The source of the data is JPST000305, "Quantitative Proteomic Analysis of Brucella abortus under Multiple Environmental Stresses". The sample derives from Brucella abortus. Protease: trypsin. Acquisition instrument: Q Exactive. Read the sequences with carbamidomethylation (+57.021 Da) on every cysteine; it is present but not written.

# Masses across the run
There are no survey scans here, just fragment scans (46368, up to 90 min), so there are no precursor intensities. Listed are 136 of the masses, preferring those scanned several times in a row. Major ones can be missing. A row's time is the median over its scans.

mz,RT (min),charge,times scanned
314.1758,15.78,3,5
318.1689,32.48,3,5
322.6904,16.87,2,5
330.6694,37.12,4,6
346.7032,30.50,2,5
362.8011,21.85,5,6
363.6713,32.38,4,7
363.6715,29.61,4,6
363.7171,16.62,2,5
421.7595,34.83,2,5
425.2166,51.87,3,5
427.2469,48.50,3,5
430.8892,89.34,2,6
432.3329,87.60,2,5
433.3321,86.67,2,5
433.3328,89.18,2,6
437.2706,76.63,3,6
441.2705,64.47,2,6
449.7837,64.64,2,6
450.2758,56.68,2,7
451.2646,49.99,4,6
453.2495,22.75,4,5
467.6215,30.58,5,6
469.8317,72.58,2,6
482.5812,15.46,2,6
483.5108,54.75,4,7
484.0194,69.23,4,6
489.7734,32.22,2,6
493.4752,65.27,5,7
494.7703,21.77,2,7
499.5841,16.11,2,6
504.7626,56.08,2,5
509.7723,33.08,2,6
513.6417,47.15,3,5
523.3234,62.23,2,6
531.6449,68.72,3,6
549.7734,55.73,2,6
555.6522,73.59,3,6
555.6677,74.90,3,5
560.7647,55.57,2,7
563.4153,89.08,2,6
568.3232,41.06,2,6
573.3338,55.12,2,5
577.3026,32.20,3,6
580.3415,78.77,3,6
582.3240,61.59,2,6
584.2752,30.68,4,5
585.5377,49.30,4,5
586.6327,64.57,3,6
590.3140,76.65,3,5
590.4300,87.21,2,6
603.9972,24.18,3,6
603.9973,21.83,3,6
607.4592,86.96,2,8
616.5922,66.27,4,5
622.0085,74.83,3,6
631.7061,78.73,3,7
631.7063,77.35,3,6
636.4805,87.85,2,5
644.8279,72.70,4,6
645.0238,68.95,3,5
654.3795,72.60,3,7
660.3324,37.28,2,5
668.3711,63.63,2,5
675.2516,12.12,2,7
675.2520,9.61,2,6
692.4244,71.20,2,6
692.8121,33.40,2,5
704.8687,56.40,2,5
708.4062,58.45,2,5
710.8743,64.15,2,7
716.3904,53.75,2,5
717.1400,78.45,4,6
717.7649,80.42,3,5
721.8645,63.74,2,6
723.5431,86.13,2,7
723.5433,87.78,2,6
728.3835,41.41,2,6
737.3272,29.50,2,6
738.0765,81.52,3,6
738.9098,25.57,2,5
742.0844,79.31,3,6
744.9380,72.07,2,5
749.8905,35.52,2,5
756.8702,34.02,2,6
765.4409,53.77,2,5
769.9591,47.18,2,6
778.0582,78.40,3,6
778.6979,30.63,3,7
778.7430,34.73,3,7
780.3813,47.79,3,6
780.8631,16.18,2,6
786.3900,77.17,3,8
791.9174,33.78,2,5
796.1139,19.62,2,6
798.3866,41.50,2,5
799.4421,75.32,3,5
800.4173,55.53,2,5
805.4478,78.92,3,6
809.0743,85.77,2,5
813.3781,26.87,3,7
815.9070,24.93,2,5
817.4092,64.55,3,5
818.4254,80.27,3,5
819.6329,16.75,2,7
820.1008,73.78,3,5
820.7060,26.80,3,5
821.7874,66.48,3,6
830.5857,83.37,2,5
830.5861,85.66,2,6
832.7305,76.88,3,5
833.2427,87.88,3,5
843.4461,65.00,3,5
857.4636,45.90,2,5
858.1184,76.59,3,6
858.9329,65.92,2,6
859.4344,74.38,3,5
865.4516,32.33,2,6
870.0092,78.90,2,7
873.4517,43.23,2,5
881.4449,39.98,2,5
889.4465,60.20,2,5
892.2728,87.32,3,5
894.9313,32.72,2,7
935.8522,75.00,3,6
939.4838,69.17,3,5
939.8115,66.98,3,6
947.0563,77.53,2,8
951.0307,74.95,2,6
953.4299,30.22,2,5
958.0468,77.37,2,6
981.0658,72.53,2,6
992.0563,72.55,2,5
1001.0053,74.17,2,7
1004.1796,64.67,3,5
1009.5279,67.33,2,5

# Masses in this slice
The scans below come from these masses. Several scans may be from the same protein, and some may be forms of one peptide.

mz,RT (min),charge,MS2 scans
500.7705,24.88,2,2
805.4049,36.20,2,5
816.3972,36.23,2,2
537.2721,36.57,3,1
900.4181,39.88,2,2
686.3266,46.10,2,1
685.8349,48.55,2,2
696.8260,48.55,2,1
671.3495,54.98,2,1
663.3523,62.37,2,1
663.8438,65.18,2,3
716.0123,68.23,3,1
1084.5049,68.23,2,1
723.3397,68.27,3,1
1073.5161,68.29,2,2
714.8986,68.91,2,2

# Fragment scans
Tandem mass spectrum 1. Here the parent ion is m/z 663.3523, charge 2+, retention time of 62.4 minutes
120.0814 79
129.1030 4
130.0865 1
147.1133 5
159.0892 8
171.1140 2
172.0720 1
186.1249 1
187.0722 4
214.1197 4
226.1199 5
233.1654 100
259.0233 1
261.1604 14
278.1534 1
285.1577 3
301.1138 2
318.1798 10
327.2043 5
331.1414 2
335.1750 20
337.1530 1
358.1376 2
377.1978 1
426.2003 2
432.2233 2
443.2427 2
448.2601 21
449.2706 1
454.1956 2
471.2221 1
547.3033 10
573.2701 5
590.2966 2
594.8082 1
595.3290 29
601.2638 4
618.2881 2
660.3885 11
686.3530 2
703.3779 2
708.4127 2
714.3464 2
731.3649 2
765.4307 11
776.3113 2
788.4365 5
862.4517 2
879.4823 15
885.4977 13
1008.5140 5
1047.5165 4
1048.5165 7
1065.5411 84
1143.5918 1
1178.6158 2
Assignment: FIGENGIFIGMK (secure)
From: Transketolase (tkt, Q57BF3)
Interpreted peaks: 233.1654 = a2 | 1065.5411 = y10 | 120.0814 = imm F | 595.3290 = y5 | 448.2601 = y4 | 335.1750 = y3 | 879.4823 = y8 | 261.1604 = b2 | 765.4307 = y7 | 318.1798 = b3 | 1048.5165 = y10-NH3 | 1008.5140 = y9 | 147.1133 = y1 | 187.0722 = internal GE | 1047.5165 = y10-H2O | 129.1030 = y1-H2O | 601.2638 = b6-NH3 | 285.1577 = internal NGI | 708.4127 = y6 | 731.3649 = b7 | 618.2881 = b6 | 590.2966 = a6 | 1178.6158 = y11 | 703.3779 = a7 | 432.2233 = internal NGIF | 301.1138 = internal GEN | 714.3464 = b7-NH3 | 358.1376 = internal GENG | 171.1140 = internal IG | 862.4517 = y8-NH3 | 278.1534 = y2 | 172.0720 = internal NG | 130.0865 = y1-NH3
Further peaks fit a co-eluting peptide: SGWMENAAEEPQLVAAMR (3+), giving 331.1414 = b3 | 377.1978 = y3 | 547.3033 = y5 | 660.3885 = y6 | 885.4977 = y8

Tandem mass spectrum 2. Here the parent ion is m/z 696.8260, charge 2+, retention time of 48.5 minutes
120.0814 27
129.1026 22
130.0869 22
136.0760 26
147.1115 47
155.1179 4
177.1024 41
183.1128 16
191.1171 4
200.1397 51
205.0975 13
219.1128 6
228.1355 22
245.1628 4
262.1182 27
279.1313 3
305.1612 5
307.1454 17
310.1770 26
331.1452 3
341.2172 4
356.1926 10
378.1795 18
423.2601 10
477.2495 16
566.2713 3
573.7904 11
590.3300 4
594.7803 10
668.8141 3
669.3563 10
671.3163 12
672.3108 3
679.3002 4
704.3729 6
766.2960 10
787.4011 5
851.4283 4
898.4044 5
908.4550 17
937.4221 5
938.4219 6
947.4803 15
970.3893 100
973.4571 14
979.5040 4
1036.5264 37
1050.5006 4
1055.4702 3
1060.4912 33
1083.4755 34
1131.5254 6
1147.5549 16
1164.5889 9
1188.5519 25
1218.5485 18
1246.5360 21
Assignment: GFGASGEINDLYK plus a sodium ion in place of a proton (+21.982 Da), site not determined (probable)
From: Transketolase (tkt, Q57BF3)
Interpreted peaks: 970.3893 = b10 | 200.1397 = internal IN-CO | 147.1115 = y1 | 177.1024 = a2 | 1083.4755 = b11 | 1060.4912 = y9 | 262.1182 = b3 | 120.0814 = imm F | 136.0760 = imm Y | 310.1770 = y2 | 1188.5519 = y11 | 129.1026 = y1-H2O | 130.0869 = y1-NH3 | 228.1355 = internal IN | 1246.5360 = b12 | 1218.5485 = a12 | 973.4571 = y8 | 205.0975 = b2 | 594.7803 = y11++ | 423.2601 = y3 | 1131.5254 = y10 | 787.4011 = y6 | 566.2713 = y10++

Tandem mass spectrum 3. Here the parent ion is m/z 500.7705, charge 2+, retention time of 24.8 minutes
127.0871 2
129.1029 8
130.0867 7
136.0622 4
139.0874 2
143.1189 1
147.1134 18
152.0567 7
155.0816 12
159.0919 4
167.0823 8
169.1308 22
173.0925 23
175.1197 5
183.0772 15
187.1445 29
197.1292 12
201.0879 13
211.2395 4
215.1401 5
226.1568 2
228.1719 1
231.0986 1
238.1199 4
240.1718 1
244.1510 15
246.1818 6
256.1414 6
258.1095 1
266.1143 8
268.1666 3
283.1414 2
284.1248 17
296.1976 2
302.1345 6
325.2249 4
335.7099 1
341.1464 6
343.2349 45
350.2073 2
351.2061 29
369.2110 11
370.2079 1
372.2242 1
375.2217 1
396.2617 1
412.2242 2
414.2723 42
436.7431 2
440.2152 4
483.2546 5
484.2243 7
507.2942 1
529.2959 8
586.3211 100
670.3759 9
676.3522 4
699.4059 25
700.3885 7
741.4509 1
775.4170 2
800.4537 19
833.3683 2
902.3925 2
Assignment: EATIGDAPVK (secure)
From: Transketolase (tkt, Q57BF3)
Interpreted peaks: 586.3211 = y6 | 343.2349 = y3 | 414.2723 = y4 | 187.1445 = internal TI-CO | 699.4059 = y7 | 173.0925 = a2 | 800.4537 = y8 | 147.1134 = y1 | 284.1248 = b3-H2O | 183.0772 = b2-H2O | 201.0879 = b2 | 197.1292 = internal PV | 529.2959 = y5 | 129.1029 = y1-H2O | 130.0867 = y1-NH3 | 341.1464 = internal GDAP | 302.1345 = b3 | 246.1818 = y2 | 215.1401 = internal TI | 325.2249 = y3-H2O | 268.1666 = internal APV | 350.2073 = y7++ | 396.2617 = y4-H2O | 228.1719 = y2-H2O

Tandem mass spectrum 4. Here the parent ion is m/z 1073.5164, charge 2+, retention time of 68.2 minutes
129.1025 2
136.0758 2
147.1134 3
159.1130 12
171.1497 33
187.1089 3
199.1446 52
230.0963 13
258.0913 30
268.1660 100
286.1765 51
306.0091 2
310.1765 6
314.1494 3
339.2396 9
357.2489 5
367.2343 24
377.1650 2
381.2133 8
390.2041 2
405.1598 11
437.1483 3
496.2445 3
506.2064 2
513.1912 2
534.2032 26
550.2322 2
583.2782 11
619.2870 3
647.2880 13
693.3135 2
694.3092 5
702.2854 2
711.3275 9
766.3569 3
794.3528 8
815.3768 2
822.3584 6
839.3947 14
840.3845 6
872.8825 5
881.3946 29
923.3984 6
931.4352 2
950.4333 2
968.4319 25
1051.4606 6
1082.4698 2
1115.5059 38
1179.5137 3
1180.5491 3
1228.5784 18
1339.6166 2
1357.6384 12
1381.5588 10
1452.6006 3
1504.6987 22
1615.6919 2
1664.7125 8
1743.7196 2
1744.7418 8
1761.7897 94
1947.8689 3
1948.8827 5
Assignment: VVSVPCFELFEQQSDAYK (secure)
From: Transketolase (tkt, Q57BF3)
Interpreted peaks: 268.1660 = b3-H2O | 1761.7897 = y14 | 199.1446 = b2 | 286.1765 = b3 | 1115.5059 = y9 | 171.1497 = a2 | 258.0913 = internal PC | 881.3946 = y14++ | 534.2032 = internal PCFE | 968.4319 = y8 | 367.2343 = b4-H2O | 1504.6987 = y12 | 1228.5784 = y10 | 839.3947 = y7 | 647.2880 = internal PCFEL | 230.0963 = internal PC-CO | 159.1130 = internal VS-CO | 1357.6384 = y11 | 583.2782 = y5 | 405.1598 = internal PCF | 711.3275 = y6 | 381.2133 = y3 | 1664.7125 = y13 | 794.3528 = internal PCFELF | 1744.7418 = y14-NH3 | 822.3584 = y7-NH3 | 310.1765 = y2 | 872.8825 = y14-NH3++ | 694.3092 = y6-NH3 | 1948.8827 = y16 isotope | 1947.8689 = y16 | 147.1134 = y1 | 187.1089 = internal VS | 496.2445 = y4 | 437.1483 = internal CFE | 950.4333 = y8-H2O | 1339.6166 = y11-H2O | 550.2322 = internal CFEL | 693.3135 = y6-H2O | 129.1025 = y1-H2O | 390.2041 = internal FEL | 136.0758 = imm Y

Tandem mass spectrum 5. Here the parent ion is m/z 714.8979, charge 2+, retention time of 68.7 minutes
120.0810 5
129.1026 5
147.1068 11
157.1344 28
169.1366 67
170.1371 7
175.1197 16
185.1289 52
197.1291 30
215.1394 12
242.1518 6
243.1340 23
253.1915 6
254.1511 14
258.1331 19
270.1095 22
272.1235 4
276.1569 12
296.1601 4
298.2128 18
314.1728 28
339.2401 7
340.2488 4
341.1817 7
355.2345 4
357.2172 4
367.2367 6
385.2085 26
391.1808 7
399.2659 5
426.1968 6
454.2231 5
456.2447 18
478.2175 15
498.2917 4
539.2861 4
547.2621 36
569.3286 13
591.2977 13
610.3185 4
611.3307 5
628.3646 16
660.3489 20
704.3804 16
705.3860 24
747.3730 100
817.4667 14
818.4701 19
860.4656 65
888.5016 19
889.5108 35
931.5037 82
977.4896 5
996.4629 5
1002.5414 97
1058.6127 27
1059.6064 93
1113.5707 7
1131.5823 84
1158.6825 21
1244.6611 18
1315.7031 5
Assignment: LAIEAAISLGWER (secure)
From: Transketolase (tkt, Q57BF3)
Interpreted peaks: 747.3730 = y6 | 1002.5414 = y9 | 1131.5823 = y10 | 931.5037 = y8 | 860.4656 = y7 | 185.1289 = b2 | 547.2621 = y4 | 157.1344 = a2 | 314.1728 = internal AIE | 385.2085 = internal AIEA | 243.1340 = internal IE | 660.3489 = y5 | 298.2128 = b3 | 1244.6611 = y11 | 175.1197 = y1 | 569.3286 = b6 | 215.1394 = internal IE-CO | 1113.5707 = y10-H2O | 1315.7031 = y12 | 272.1235 = internal EAA | 296.1601 = internal AIE-H2O | 498.2917 = b5

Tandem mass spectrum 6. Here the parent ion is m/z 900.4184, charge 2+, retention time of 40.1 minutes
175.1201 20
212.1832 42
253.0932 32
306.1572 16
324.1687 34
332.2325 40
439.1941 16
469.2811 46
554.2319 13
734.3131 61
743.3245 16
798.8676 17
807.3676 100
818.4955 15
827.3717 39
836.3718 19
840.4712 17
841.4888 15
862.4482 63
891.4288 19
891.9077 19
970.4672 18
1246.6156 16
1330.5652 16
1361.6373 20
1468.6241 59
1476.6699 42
Assignment: unassigned

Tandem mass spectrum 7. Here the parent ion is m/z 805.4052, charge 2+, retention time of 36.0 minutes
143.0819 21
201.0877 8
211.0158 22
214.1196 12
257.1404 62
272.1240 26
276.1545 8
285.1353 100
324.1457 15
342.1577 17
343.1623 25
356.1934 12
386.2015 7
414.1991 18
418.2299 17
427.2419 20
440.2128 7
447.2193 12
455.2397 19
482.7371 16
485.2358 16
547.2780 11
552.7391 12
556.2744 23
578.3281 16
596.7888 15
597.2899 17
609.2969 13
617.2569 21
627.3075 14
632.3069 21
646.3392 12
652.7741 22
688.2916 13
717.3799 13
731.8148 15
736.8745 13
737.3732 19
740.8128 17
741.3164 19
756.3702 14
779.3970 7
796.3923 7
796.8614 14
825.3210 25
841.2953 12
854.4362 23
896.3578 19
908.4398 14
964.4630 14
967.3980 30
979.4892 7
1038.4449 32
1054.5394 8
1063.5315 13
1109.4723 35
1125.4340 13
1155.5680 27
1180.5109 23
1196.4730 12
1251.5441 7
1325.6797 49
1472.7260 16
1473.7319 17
Assignment: HFGITAEHAVEAAEK (secure)
From: Transketolase (tkt, Q57BF3)
Interpreted peaks: 285.1353 = b2 | 257.1404 = a2 | 1325.6797 = y13 | 1155.5680 = y11 | 272.1240 = internal EAA | 854.4362 = y8 | 143.0819 = internal AA | 632.3069 = b12++ | 455.2397 = b4 | 737.3732 = y14++ isotope | 418.2299 = y4 | 597.2899 = b11++ isotope | 1473.7319 = y14 isotope | 342.1577 = b3 | 1472.7260 = y14 | 482.7371 = b9++ | 596.7888 = b11++ | 324.1457 = b3-H2O | 964.4630 = b9 | 756.3702 = b7 | 717.3799 = y7 | 1063.5315 = b10 | 736.8745 = y14++ | 447.2193 = b8++ | 646.3392 = y6 | 547.2780 = y5 | 201.0877 = internal AE | 276.1545 = y2 | 796.3923 = precursor-H2O++

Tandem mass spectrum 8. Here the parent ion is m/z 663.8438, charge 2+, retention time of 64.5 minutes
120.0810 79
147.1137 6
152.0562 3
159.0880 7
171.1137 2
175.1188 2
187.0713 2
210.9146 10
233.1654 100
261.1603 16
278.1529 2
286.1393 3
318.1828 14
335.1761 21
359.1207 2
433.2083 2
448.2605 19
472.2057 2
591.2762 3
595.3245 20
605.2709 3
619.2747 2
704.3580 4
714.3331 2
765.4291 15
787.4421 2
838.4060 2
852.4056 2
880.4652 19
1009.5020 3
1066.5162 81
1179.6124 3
Relative to scan 1, this peptide measures about 0.98 Da heavier. Shared peaks include that scan's b2, b3, y1, y2, y3, y4, y5 and y7. Moved by the same mass: that scan's b6 to 619.2747, y8 to 880.4652, y9 to 1009.5020, y10 to 1066.5162, y11 to 1179.6124.
Assignment: FIGEN[Deamidated]GIFIGMK (secure)
From: Transketolase (tkt, Q57BF3)
Interpreted peaks: 233.1654 = a2 | 1066.5162 = y10 | 120.0810 = imm F | 335.1761 = y3 | 595.3245 = y5 | 448.2605 = y4 | 880.4652 = y8 | 261.1603 = b2 | 765.4291 = y7 | 318.1828 = b3 | 147.1137 = y1 | 1009.5020 = y9 | 286.1393 = internal N[Deamidated]GI | 591.2762 = a6 | 1179.6124 = y11 | 171.1137 = internal IG | 619.2747 = b6 | 359.1207 = internal GEN[Deamidated]G | 187.0713 = internal GE | 433.2083 = internal N[Deamidated]GIF | 278.1529 = y2

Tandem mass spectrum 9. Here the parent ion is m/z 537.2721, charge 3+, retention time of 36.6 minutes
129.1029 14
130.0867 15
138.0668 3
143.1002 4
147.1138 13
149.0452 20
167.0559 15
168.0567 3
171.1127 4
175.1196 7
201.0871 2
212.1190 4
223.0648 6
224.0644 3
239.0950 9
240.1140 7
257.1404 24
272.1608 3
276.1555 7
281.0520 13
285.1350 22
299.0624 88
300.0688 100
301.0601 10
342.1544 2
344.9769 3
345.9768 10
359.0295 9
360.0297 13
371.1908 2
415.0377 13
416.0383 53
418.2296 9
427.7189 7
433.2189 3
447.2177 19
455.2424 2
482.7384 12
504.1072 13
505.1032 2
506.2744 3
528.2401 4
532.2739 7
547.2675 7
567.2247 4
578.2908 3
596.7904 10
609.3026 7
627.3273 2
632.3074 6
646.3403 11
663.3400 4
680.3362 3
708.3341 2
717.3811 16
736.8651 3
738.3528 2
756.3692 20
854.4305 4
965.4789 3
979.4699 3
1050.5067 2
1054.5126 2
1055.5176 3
Same neutral mass as scan 7, at another charge. Recurring here: scan 7's b12++, y2, y4, y5, y6, y7, y8 and y14++.
Assignment: HFGITAEHAVEAAEK (secure)
From: Transketolase (tkt, Q57BF3)
Interpreted peaks: 257.1404 = a2 | 285.1350 = b2 | 756.3692 = b7 | 447.2177 = b8++ | 717.3811 = y7 | 130.0867 = y1-NH3 | 129.1029 = y1-H2O | 147.1138 = y1 | 482.7384 = b9++ | 646.3403 = y6 | 596.7904 = b11++ | 418.2296 = y4 | 276.1555 = y2 | 427.7189 = y8++ | 547.2675 = y5 | 532.2739 = b10++ | 609.3026 = b6-H2O | 632.3074 = b12++ | 663.3400 = y13++ | 854.4305 = y8 | 578.2908 = y11++ | 736.8651 = y14++ | 965.4789 = y9-H2O | 272.1608 = internal GIT | 627.3273 = b6 | 455.2424 = b4 | 342.1544 = b3 | 371.1908 = internal AVEA | 1054.5126 = y10 | 738.3528 = b7-H2O

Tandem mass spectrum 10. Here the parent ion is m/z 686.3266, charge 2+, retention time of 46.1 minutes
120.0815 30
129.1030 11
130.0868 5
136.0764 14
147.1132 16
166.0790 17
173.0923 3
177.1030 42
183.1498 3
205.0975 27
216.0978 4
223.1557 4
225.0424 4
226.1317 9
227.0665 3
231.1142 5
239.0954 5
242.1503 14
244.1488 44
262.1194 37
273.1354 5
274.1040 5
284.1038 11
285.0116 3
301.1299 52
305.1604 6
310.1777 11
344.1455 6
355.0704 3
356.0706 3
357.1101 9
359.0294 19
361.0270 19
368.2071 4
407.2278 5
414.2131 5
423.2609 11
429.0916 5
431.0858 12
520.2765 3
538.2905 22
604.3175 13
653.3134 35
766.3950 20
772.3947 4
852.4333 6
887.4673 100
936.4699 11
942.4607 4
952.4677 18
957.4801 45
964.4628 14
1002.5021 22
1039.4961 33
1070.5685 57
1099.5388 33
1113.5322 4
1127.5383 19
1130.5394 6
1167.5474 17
Relative to scan 2, this peptide measures about 21.00 Da lighter. Shared peaks include scan 2's b2, b3, y1, y2 and y3. Moved by the same mass: that scan's y6 to 766.3950, y8 to 952.4677, y9 to 1039.4961, y11 to 1167.5474.
Assignment: GFGASGEIN[Deamidated]DLYK (secure)
From: Transketolase (tkt, Q57BF3)
Interpreted peaks: 177.1030 = a2 | 262.1194 = b3 | 653.3134 = y5 | 1039.4961 = y9 | 120.0815 = imm F | 205.0975 = b2 | 538.2905 = y4 | 766.3950 = y6 | 952.4677 = y8 | 1167.5474 = y11 | 147.1132 = y1 | 136.0764 = imm Y | 129.1030 = y1-H2O | 423.2609 = y3 | 310.1777 = y2 | 344.1455 = internal IN[Deamidated]D | 274.1040 = internal SGE | 130.0868 = y1-NH3 | 216.0978 = internal GAS | 520.2765 = y4-H2O

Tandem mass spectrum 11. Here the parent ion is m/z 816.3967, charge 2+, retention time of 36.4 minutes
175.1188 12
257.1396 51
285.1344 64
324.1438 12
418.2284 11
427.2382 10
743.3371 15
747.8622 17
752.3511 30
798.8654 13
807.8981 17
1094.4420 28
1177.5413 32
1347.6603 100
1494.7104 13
Assignment: HFGITAEHAVEAAEK with a sodium ion in place of a proton (+21.982 Da); the site is not settled (uncertain)
From: Transketolase (tkt, Q57BF3), if the peptide is right
Interpreted peaks: 1347.6603 = y13 | 285.1344 = b2 | 257.1396 = a2 | 1177.5413 = y11 | 747.8622 = y14++ | 743.3371 = b14++ | 1494.7104 = y14 | 324.1438 = b3-H2O | 418.2284 = y4

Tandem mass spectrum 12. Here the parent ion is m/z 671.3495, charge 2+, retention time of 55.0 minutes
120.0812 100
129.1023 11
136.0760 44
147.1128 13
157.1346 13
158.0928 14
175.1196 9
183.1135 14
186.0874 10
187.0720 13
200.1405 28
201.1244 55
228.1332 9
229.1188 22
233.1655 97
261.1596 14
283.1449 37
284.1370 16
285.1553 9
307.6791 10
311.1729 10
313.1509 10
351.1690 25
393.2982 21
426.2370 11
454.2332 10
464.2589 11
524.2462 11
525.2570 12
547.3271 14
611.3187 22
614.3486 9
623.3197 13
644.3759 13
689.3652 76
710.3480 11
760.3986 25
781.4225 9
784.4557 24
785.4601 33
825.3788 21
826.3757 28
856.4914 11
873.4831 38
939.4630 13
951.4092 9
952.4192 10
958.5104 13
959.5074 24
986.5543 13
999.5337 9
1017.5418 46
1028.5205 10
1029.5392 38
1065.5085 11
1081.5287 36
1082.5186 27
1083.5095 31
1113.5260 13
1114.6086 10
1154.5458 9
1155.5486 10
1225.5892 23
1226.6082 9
Compared with scan 1, this peptide measures about 15.99 Da heavier. Shared peaks include scan 1's b2 and y1. Moved by the same mass: that scan's y3 to 351.1690, y4 to 464.2589, y5 to 611.3187, y7 to 781.4225, y10 to 1081.5287.
Assignment: FIGENGIFIGM[Oxidation]K (secure)
From: Transketolase (tkt, Q57BF3)
Interpreted peaks: 120.0812 = imm F | 233.1655 = a2 | 1081.5287 = y10 | 351.1690 = y3 | 611.3187 = y5 | 547.3271 = y5-CH4SO | 261.1596 = b2 | 147.1128 = y1 | 129.1023 = y1-H2O | 464.2589 = y4 | 781.4225 = y7 | 285.1553 = internal NGI
Further peaks fit a co-eluting peptide: DLSAHVSDLSGAALGPDALAK (3+), giving 229.1188 = b2 | 524.2462 = b5 | 614.3486 = y6 | 710.3480 = b7 | 784.4557 = y8

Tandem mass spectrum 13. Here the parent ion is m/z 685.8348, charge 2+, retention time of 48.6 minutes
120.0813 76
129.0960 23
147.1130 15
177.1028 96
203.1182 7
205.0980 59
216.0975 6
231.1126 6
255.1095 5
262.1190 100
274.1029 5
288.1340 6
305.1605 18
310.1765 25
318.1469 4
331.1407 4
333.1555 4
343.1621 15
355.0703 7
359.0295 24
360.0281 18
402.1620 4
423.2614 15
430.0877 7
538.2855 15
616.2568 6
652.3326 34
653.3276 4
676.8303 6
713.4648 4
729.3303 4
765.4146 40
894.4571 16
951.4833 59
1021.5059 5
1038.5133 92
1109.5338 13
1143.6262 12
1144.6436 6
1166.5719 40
Against scan 10, the neutral mass is about 0.98 Da lighter. The peaks in common include scan 10's b2, b3, y1, y2, y3 and y4. Moved by the same mass: that scan's y5 to 652.3326, y6 to 765.4146, y8 to 951.4833, y9 to 1038.5133, y11 to 1166.5719.
Assignment: GFGASGEINDLYK (secure)
From: Transketolase (tkt, Q57BF3)
Interpreted peaks: 262.1190 = b3 | 177.1028 = a2 | 1038.5133 = y9 | 120.0813 = imm F | 951.4833 = y8 | 205.0980 = b2 | 765.4146 = y6 | 1166.5719 = y11 | 652.3326 = y5 | 310.1765 = y2 | 305.1605 = a4 | 894.4571 = y7 | 147.1130 = y1 | 423.2614 = y3 | 538.2855 = y4 | 343.1621 = internal IND | 676.8303 = precursor-H2O++ | 216.0975 = internal GAS | 274.1029 = internal SGE | 333.1555 = b4

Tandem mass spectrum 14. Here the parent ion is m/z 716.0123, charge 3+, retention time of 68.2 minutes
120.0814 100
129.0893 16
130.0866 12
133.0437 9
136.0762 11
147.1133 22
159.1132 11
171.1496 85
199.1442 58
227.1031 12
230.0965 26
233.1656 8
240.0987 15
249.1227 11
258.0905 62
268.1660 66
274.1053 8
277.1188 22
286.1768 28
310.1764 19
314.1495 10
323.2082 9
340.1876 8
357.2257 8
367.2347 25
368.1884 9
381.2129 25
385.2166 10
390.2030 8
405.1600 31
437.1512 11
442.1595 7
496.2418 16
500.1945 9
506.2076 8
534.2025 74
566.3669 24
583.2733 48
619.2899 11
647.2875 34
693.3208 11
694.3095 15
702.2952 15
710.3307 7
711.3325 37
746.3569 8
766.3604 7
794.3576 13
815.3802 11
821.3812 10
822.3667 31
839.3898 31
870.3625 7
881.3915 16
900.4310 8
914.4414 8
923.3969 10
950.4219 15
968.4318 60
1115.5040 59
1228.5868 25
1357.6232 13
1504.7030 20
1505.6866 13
Same neutral mass as scan 4, at another charge and at about the same time. The peaks in common include that scan's y6, y7, y8, y9, y10, y11, y12 and y14++.
Assignment: VVSVPCFELFEQQSDAYK (secure)
From: Transketolase (tkt, Q57BF3)
Interpreted peaks: 120.0814 = imm F | 171.1496 = a2 | 534.2025 = internal PCFE | 268.1660 = b3-H2O | 258.0905 = internal PC | 968.4318 = y8 | 1115.5040 = y9 | 199.1442 = b2 | 583.2733 = y5 | 711.3325 = y6 | 647.2875 = internal PCFEL | 839.3898 = y7 | 822.3667 = y7-NH3 | 405.1600 = internal PCF | 286.1768 = b3 | 230.0965 = internal PC-CO | 367.2347 = b4-H2O | 1228.5868 = y10 | 381.2129 = y3 | 147.1133 = y1 | 277.1188 = internal FE | 1504.7030 = y12 | 310.1764 = y2 | 881.3915 = y14++ | 496.2418 = y4 | 950.4219 = y8-H2O | 694.3095 = y6-NH3 | 1357.6232 = y11 | 794.3576 = internal PCFELF | 130.0866 = y1-NH3 | 437.1512 = internal CFE | 249.1227 = internal FE-CO | 136.0762 = imm Y | 693.3208 = y6-H2O | 821.3812 = y7-H2O | 133.0437 = imm C(cam) | 390.2030 = internal FEL | 900.4310 = b8-H2O | 274.1053 = internal SDA | 710.3307 = precursor-NH3+++

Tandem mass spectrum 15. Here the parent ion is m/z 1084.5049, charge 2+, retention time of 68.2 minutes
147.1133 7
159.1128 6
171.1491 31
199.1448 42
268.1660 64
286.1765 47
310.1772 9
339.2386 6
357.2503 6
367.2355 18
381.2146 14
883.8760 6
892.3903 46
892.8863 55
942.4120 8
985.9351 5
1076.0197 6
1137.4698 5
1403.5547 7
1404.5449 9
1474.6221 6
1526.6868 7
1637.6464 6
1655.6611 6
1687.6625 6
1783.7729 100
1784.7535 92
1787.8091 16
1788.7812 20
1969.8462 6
Assignment: VVSVPCFELFEQQSDAYK with a sodium ion in place of a proton (+21.982 Da); the site is not settled (uncertain)
From: Transketolase (tkt, Q57BF3), if the peptide is right
Interpreted peaks: 1783.7729 = y14 | 268.1660 = b3-H2O | 892.8863 = y14++ isotope | 286.1765 = b3 | 892.3903 = y14++ | 199.1448 = b2 | 171.1491 = a2 | 367.2355 = b4-H2O | 1787.8091 = b15 | 381.2146 = y3 | 310.1772 = y2 | 147.1133 = y1 | 1526.6868 = y12 | 1969.8462 = y16 | 883.8760 = y14-NH3++ | 1137.4698 = y9

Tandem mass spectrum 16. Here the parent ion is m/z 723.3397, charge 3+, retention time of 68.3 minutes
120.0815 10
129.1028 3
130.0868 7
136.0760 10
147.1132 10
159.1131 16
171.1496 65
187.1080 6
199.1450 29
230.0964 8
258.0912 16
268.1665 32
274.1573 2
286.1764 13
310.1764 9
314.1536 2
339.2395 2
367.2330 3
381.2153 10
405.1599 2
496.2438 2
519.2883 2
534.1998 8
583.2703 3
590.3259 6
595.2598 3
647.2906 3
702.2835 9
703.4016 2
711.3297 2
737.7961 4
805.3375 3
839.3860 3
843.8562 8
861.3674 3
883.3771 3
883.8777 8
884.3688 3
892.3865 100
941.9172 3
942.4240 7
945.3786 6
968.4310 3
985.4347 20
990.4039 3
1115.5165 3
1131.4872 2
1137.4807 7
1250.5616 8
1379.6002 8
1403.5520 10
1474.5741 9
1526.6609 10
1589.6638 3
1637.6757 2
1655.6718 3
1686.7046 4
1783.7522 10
Compared with scan 4, this peptide measures about 21.98 Da heavier. Shared peaks include scan 4's b3, y1, y2, y3, y4, y5, y6 and y7. Shifted by that mass: that scan's y8 to 990.4039, y9 to 1137.4807, y10 to 1250.5616, y11 to 1379.6002, y12 to 1526.6609.
Assignment: VVSVPCFELFEQQSDAYK with a sodium ion in place of a proton (+21.982 Da) (unlocalised) (probable)
From: Transketolase (tkt, Q57BF3)
Interpreted peaks: 892.3865 = y14++ | 171.1496 = a2 | 268.1665 = b3-H2O | 199.1450 = b2 | 985.4347 = y16++ | 258.0912 = internal PC | 159.1131 = internal VS-CO | 286.1764 = b3 | 1783.7522 = y14 | 1526.6609 = y12 | 147.1132 = y1 | 120.0815 = imm F | 136.0760 = imm Y | 381.2153 = y3 | 310.1764 = y2 | 230.0964 = internal PC-CO | 883.8777 = y14-NH3++ | 843.8562 = y13++ | 1379.6002 = y11 | 1250.5616 = y10 | 534.1998 = internal PCFE | 1137.4807 = y9 | 130.0868 = y1-NH3 | 187.1080 = internal VS | 1686.7046 = y13 | 883.3771 = y14-H2O++ | 990.4039 = y8 | 583.2703 = y5 | 129.1028 = y1-H2O | 367.2330 = b4-H2O | 839.3860 = y7 | 941.9172 = y15++ | 405.1599 = internal PCF | 711.3297 = y6 | 496.2438 = y4

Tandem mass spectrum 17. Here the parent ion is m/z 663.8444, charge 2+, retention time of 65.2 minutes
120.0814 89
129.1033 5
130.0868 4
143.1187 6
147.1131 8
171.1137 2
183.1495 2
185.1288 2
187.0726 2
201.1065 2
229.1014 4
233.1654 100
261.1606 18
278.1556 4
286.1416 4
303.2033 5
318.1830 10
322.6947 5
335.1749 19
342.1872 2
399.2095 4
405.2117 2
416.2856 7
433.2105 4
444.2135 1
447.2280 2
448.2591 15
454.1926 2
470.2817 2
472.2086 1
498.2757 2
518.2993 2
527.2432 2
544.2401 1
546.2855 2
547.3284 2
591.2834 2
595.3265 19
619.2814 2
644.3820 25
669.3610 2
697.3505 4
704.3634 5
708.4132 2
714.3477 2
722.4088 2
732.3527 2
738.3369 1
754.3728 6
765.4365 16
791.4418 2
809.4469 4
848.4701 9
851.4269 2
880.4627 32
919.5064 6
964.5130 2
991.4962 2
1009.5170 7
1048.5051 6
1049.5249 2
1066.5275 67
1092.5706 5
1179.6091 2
Same precursor as scan 8. Shared peaks include that scan's y3, y4, y5, y7, y8, y9, y10 and y11.
Assignment: FIGEN[Deamidated]GIFIGMK (secure)
From: Transketolase (tkt, Q57BF3)
Interpreted peaks: 233.1654 = a2 | 120.0814 = imm F | 1066.5275 = y10 | 880.4627 = y8 | 335.1749 = y3 | 595.3265 = y5 | 261.1606 = b2 | 765.4365 = y7 | 448.2591 = y4 | 318.1830 = b3 | 147.1131 = y1 | 1009.5170 = y9 | 143.1187 = internal IG-CO | 1048.5051 = y10-H2O | 704.3634 = a7 | 129.1033 = y1-H2O | 130.0868 = y1-NH3 | 433.2105 = internal N[Deamidated]GIF | 286.1416 = internal N[Deamidated]GI | 278.1556 = y2 | 732.3527 = b7 | 714.3477 = b7-H2O | 1179.6091 = y11 | 447.2280 = b4 | 991.4962 = y9-H2O | 171.1137 = internal IG | 708.4132 = y6 | 187.0726 = internal GE | 619.2814 = b6 | 591.2834 = a6 | 1049.5249 = b10 | 544.2401 = b5-H2O

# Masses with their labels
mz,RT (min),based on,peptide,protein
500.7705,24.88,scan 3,EATIGDAPVK,tkt
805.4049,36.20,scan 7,HFGITAEHAVEAAEK,tkt
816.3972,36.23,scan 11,HFGITAEHAVEAAEK with a sodium ion in place of a proton (+21.982 Da); the site is not settled (only a guess),"tkt, if the peptide is right"
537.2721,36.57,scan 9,HFGITAEHAVEAAEK,tkt
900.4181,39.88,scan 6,unknown,-
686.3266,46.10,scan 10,GFGASGEIN[Deamidated]DLYK,tkt
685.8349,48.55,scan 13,GFGASGEINDLYK,tkt
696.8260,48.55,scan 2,GFGASGEINDLYK with a sodium ion in place of a proton (+21.982 Da) (unlocalised),tkt
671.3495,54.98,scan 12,FIGENGIFIGM[Oxidation]K,tkt
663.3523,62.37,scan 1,FIGENGIFIGMK,tkt
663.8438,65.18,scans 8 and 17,FIGEN[Deamidated]GIFIGMK,tkt
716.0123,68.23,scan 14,VVSVPCFELFEQQSDAYK,tkt
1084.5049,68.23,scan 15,"VVSVPCFELFEQQSDAYK plus a sodium ion in place of a proton (+21.982 Da), site not determined (only a guess)","tkt, if the peptide is right"
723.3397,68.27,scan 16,VVSVPCFELFEQQSDAYK with a sodium ion in place of a proton (+21.982 Da) (unlocalised),tkt
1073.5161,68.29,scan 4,VVSVPCFELFEQQSDAYK,tkt
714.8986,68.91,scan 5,LAIEAAISLGWER,tkt

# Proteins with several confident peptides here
- Scans 1, 2, 3, 4, 5, 7, 8, 9, 10, 12, 13, 14, 16 and 17: 6 peptides of Transketolase (tkt, Q57BF3). These scans cover residues 578-658 of its 663 residues. Scans 11 and 15 may belong here too.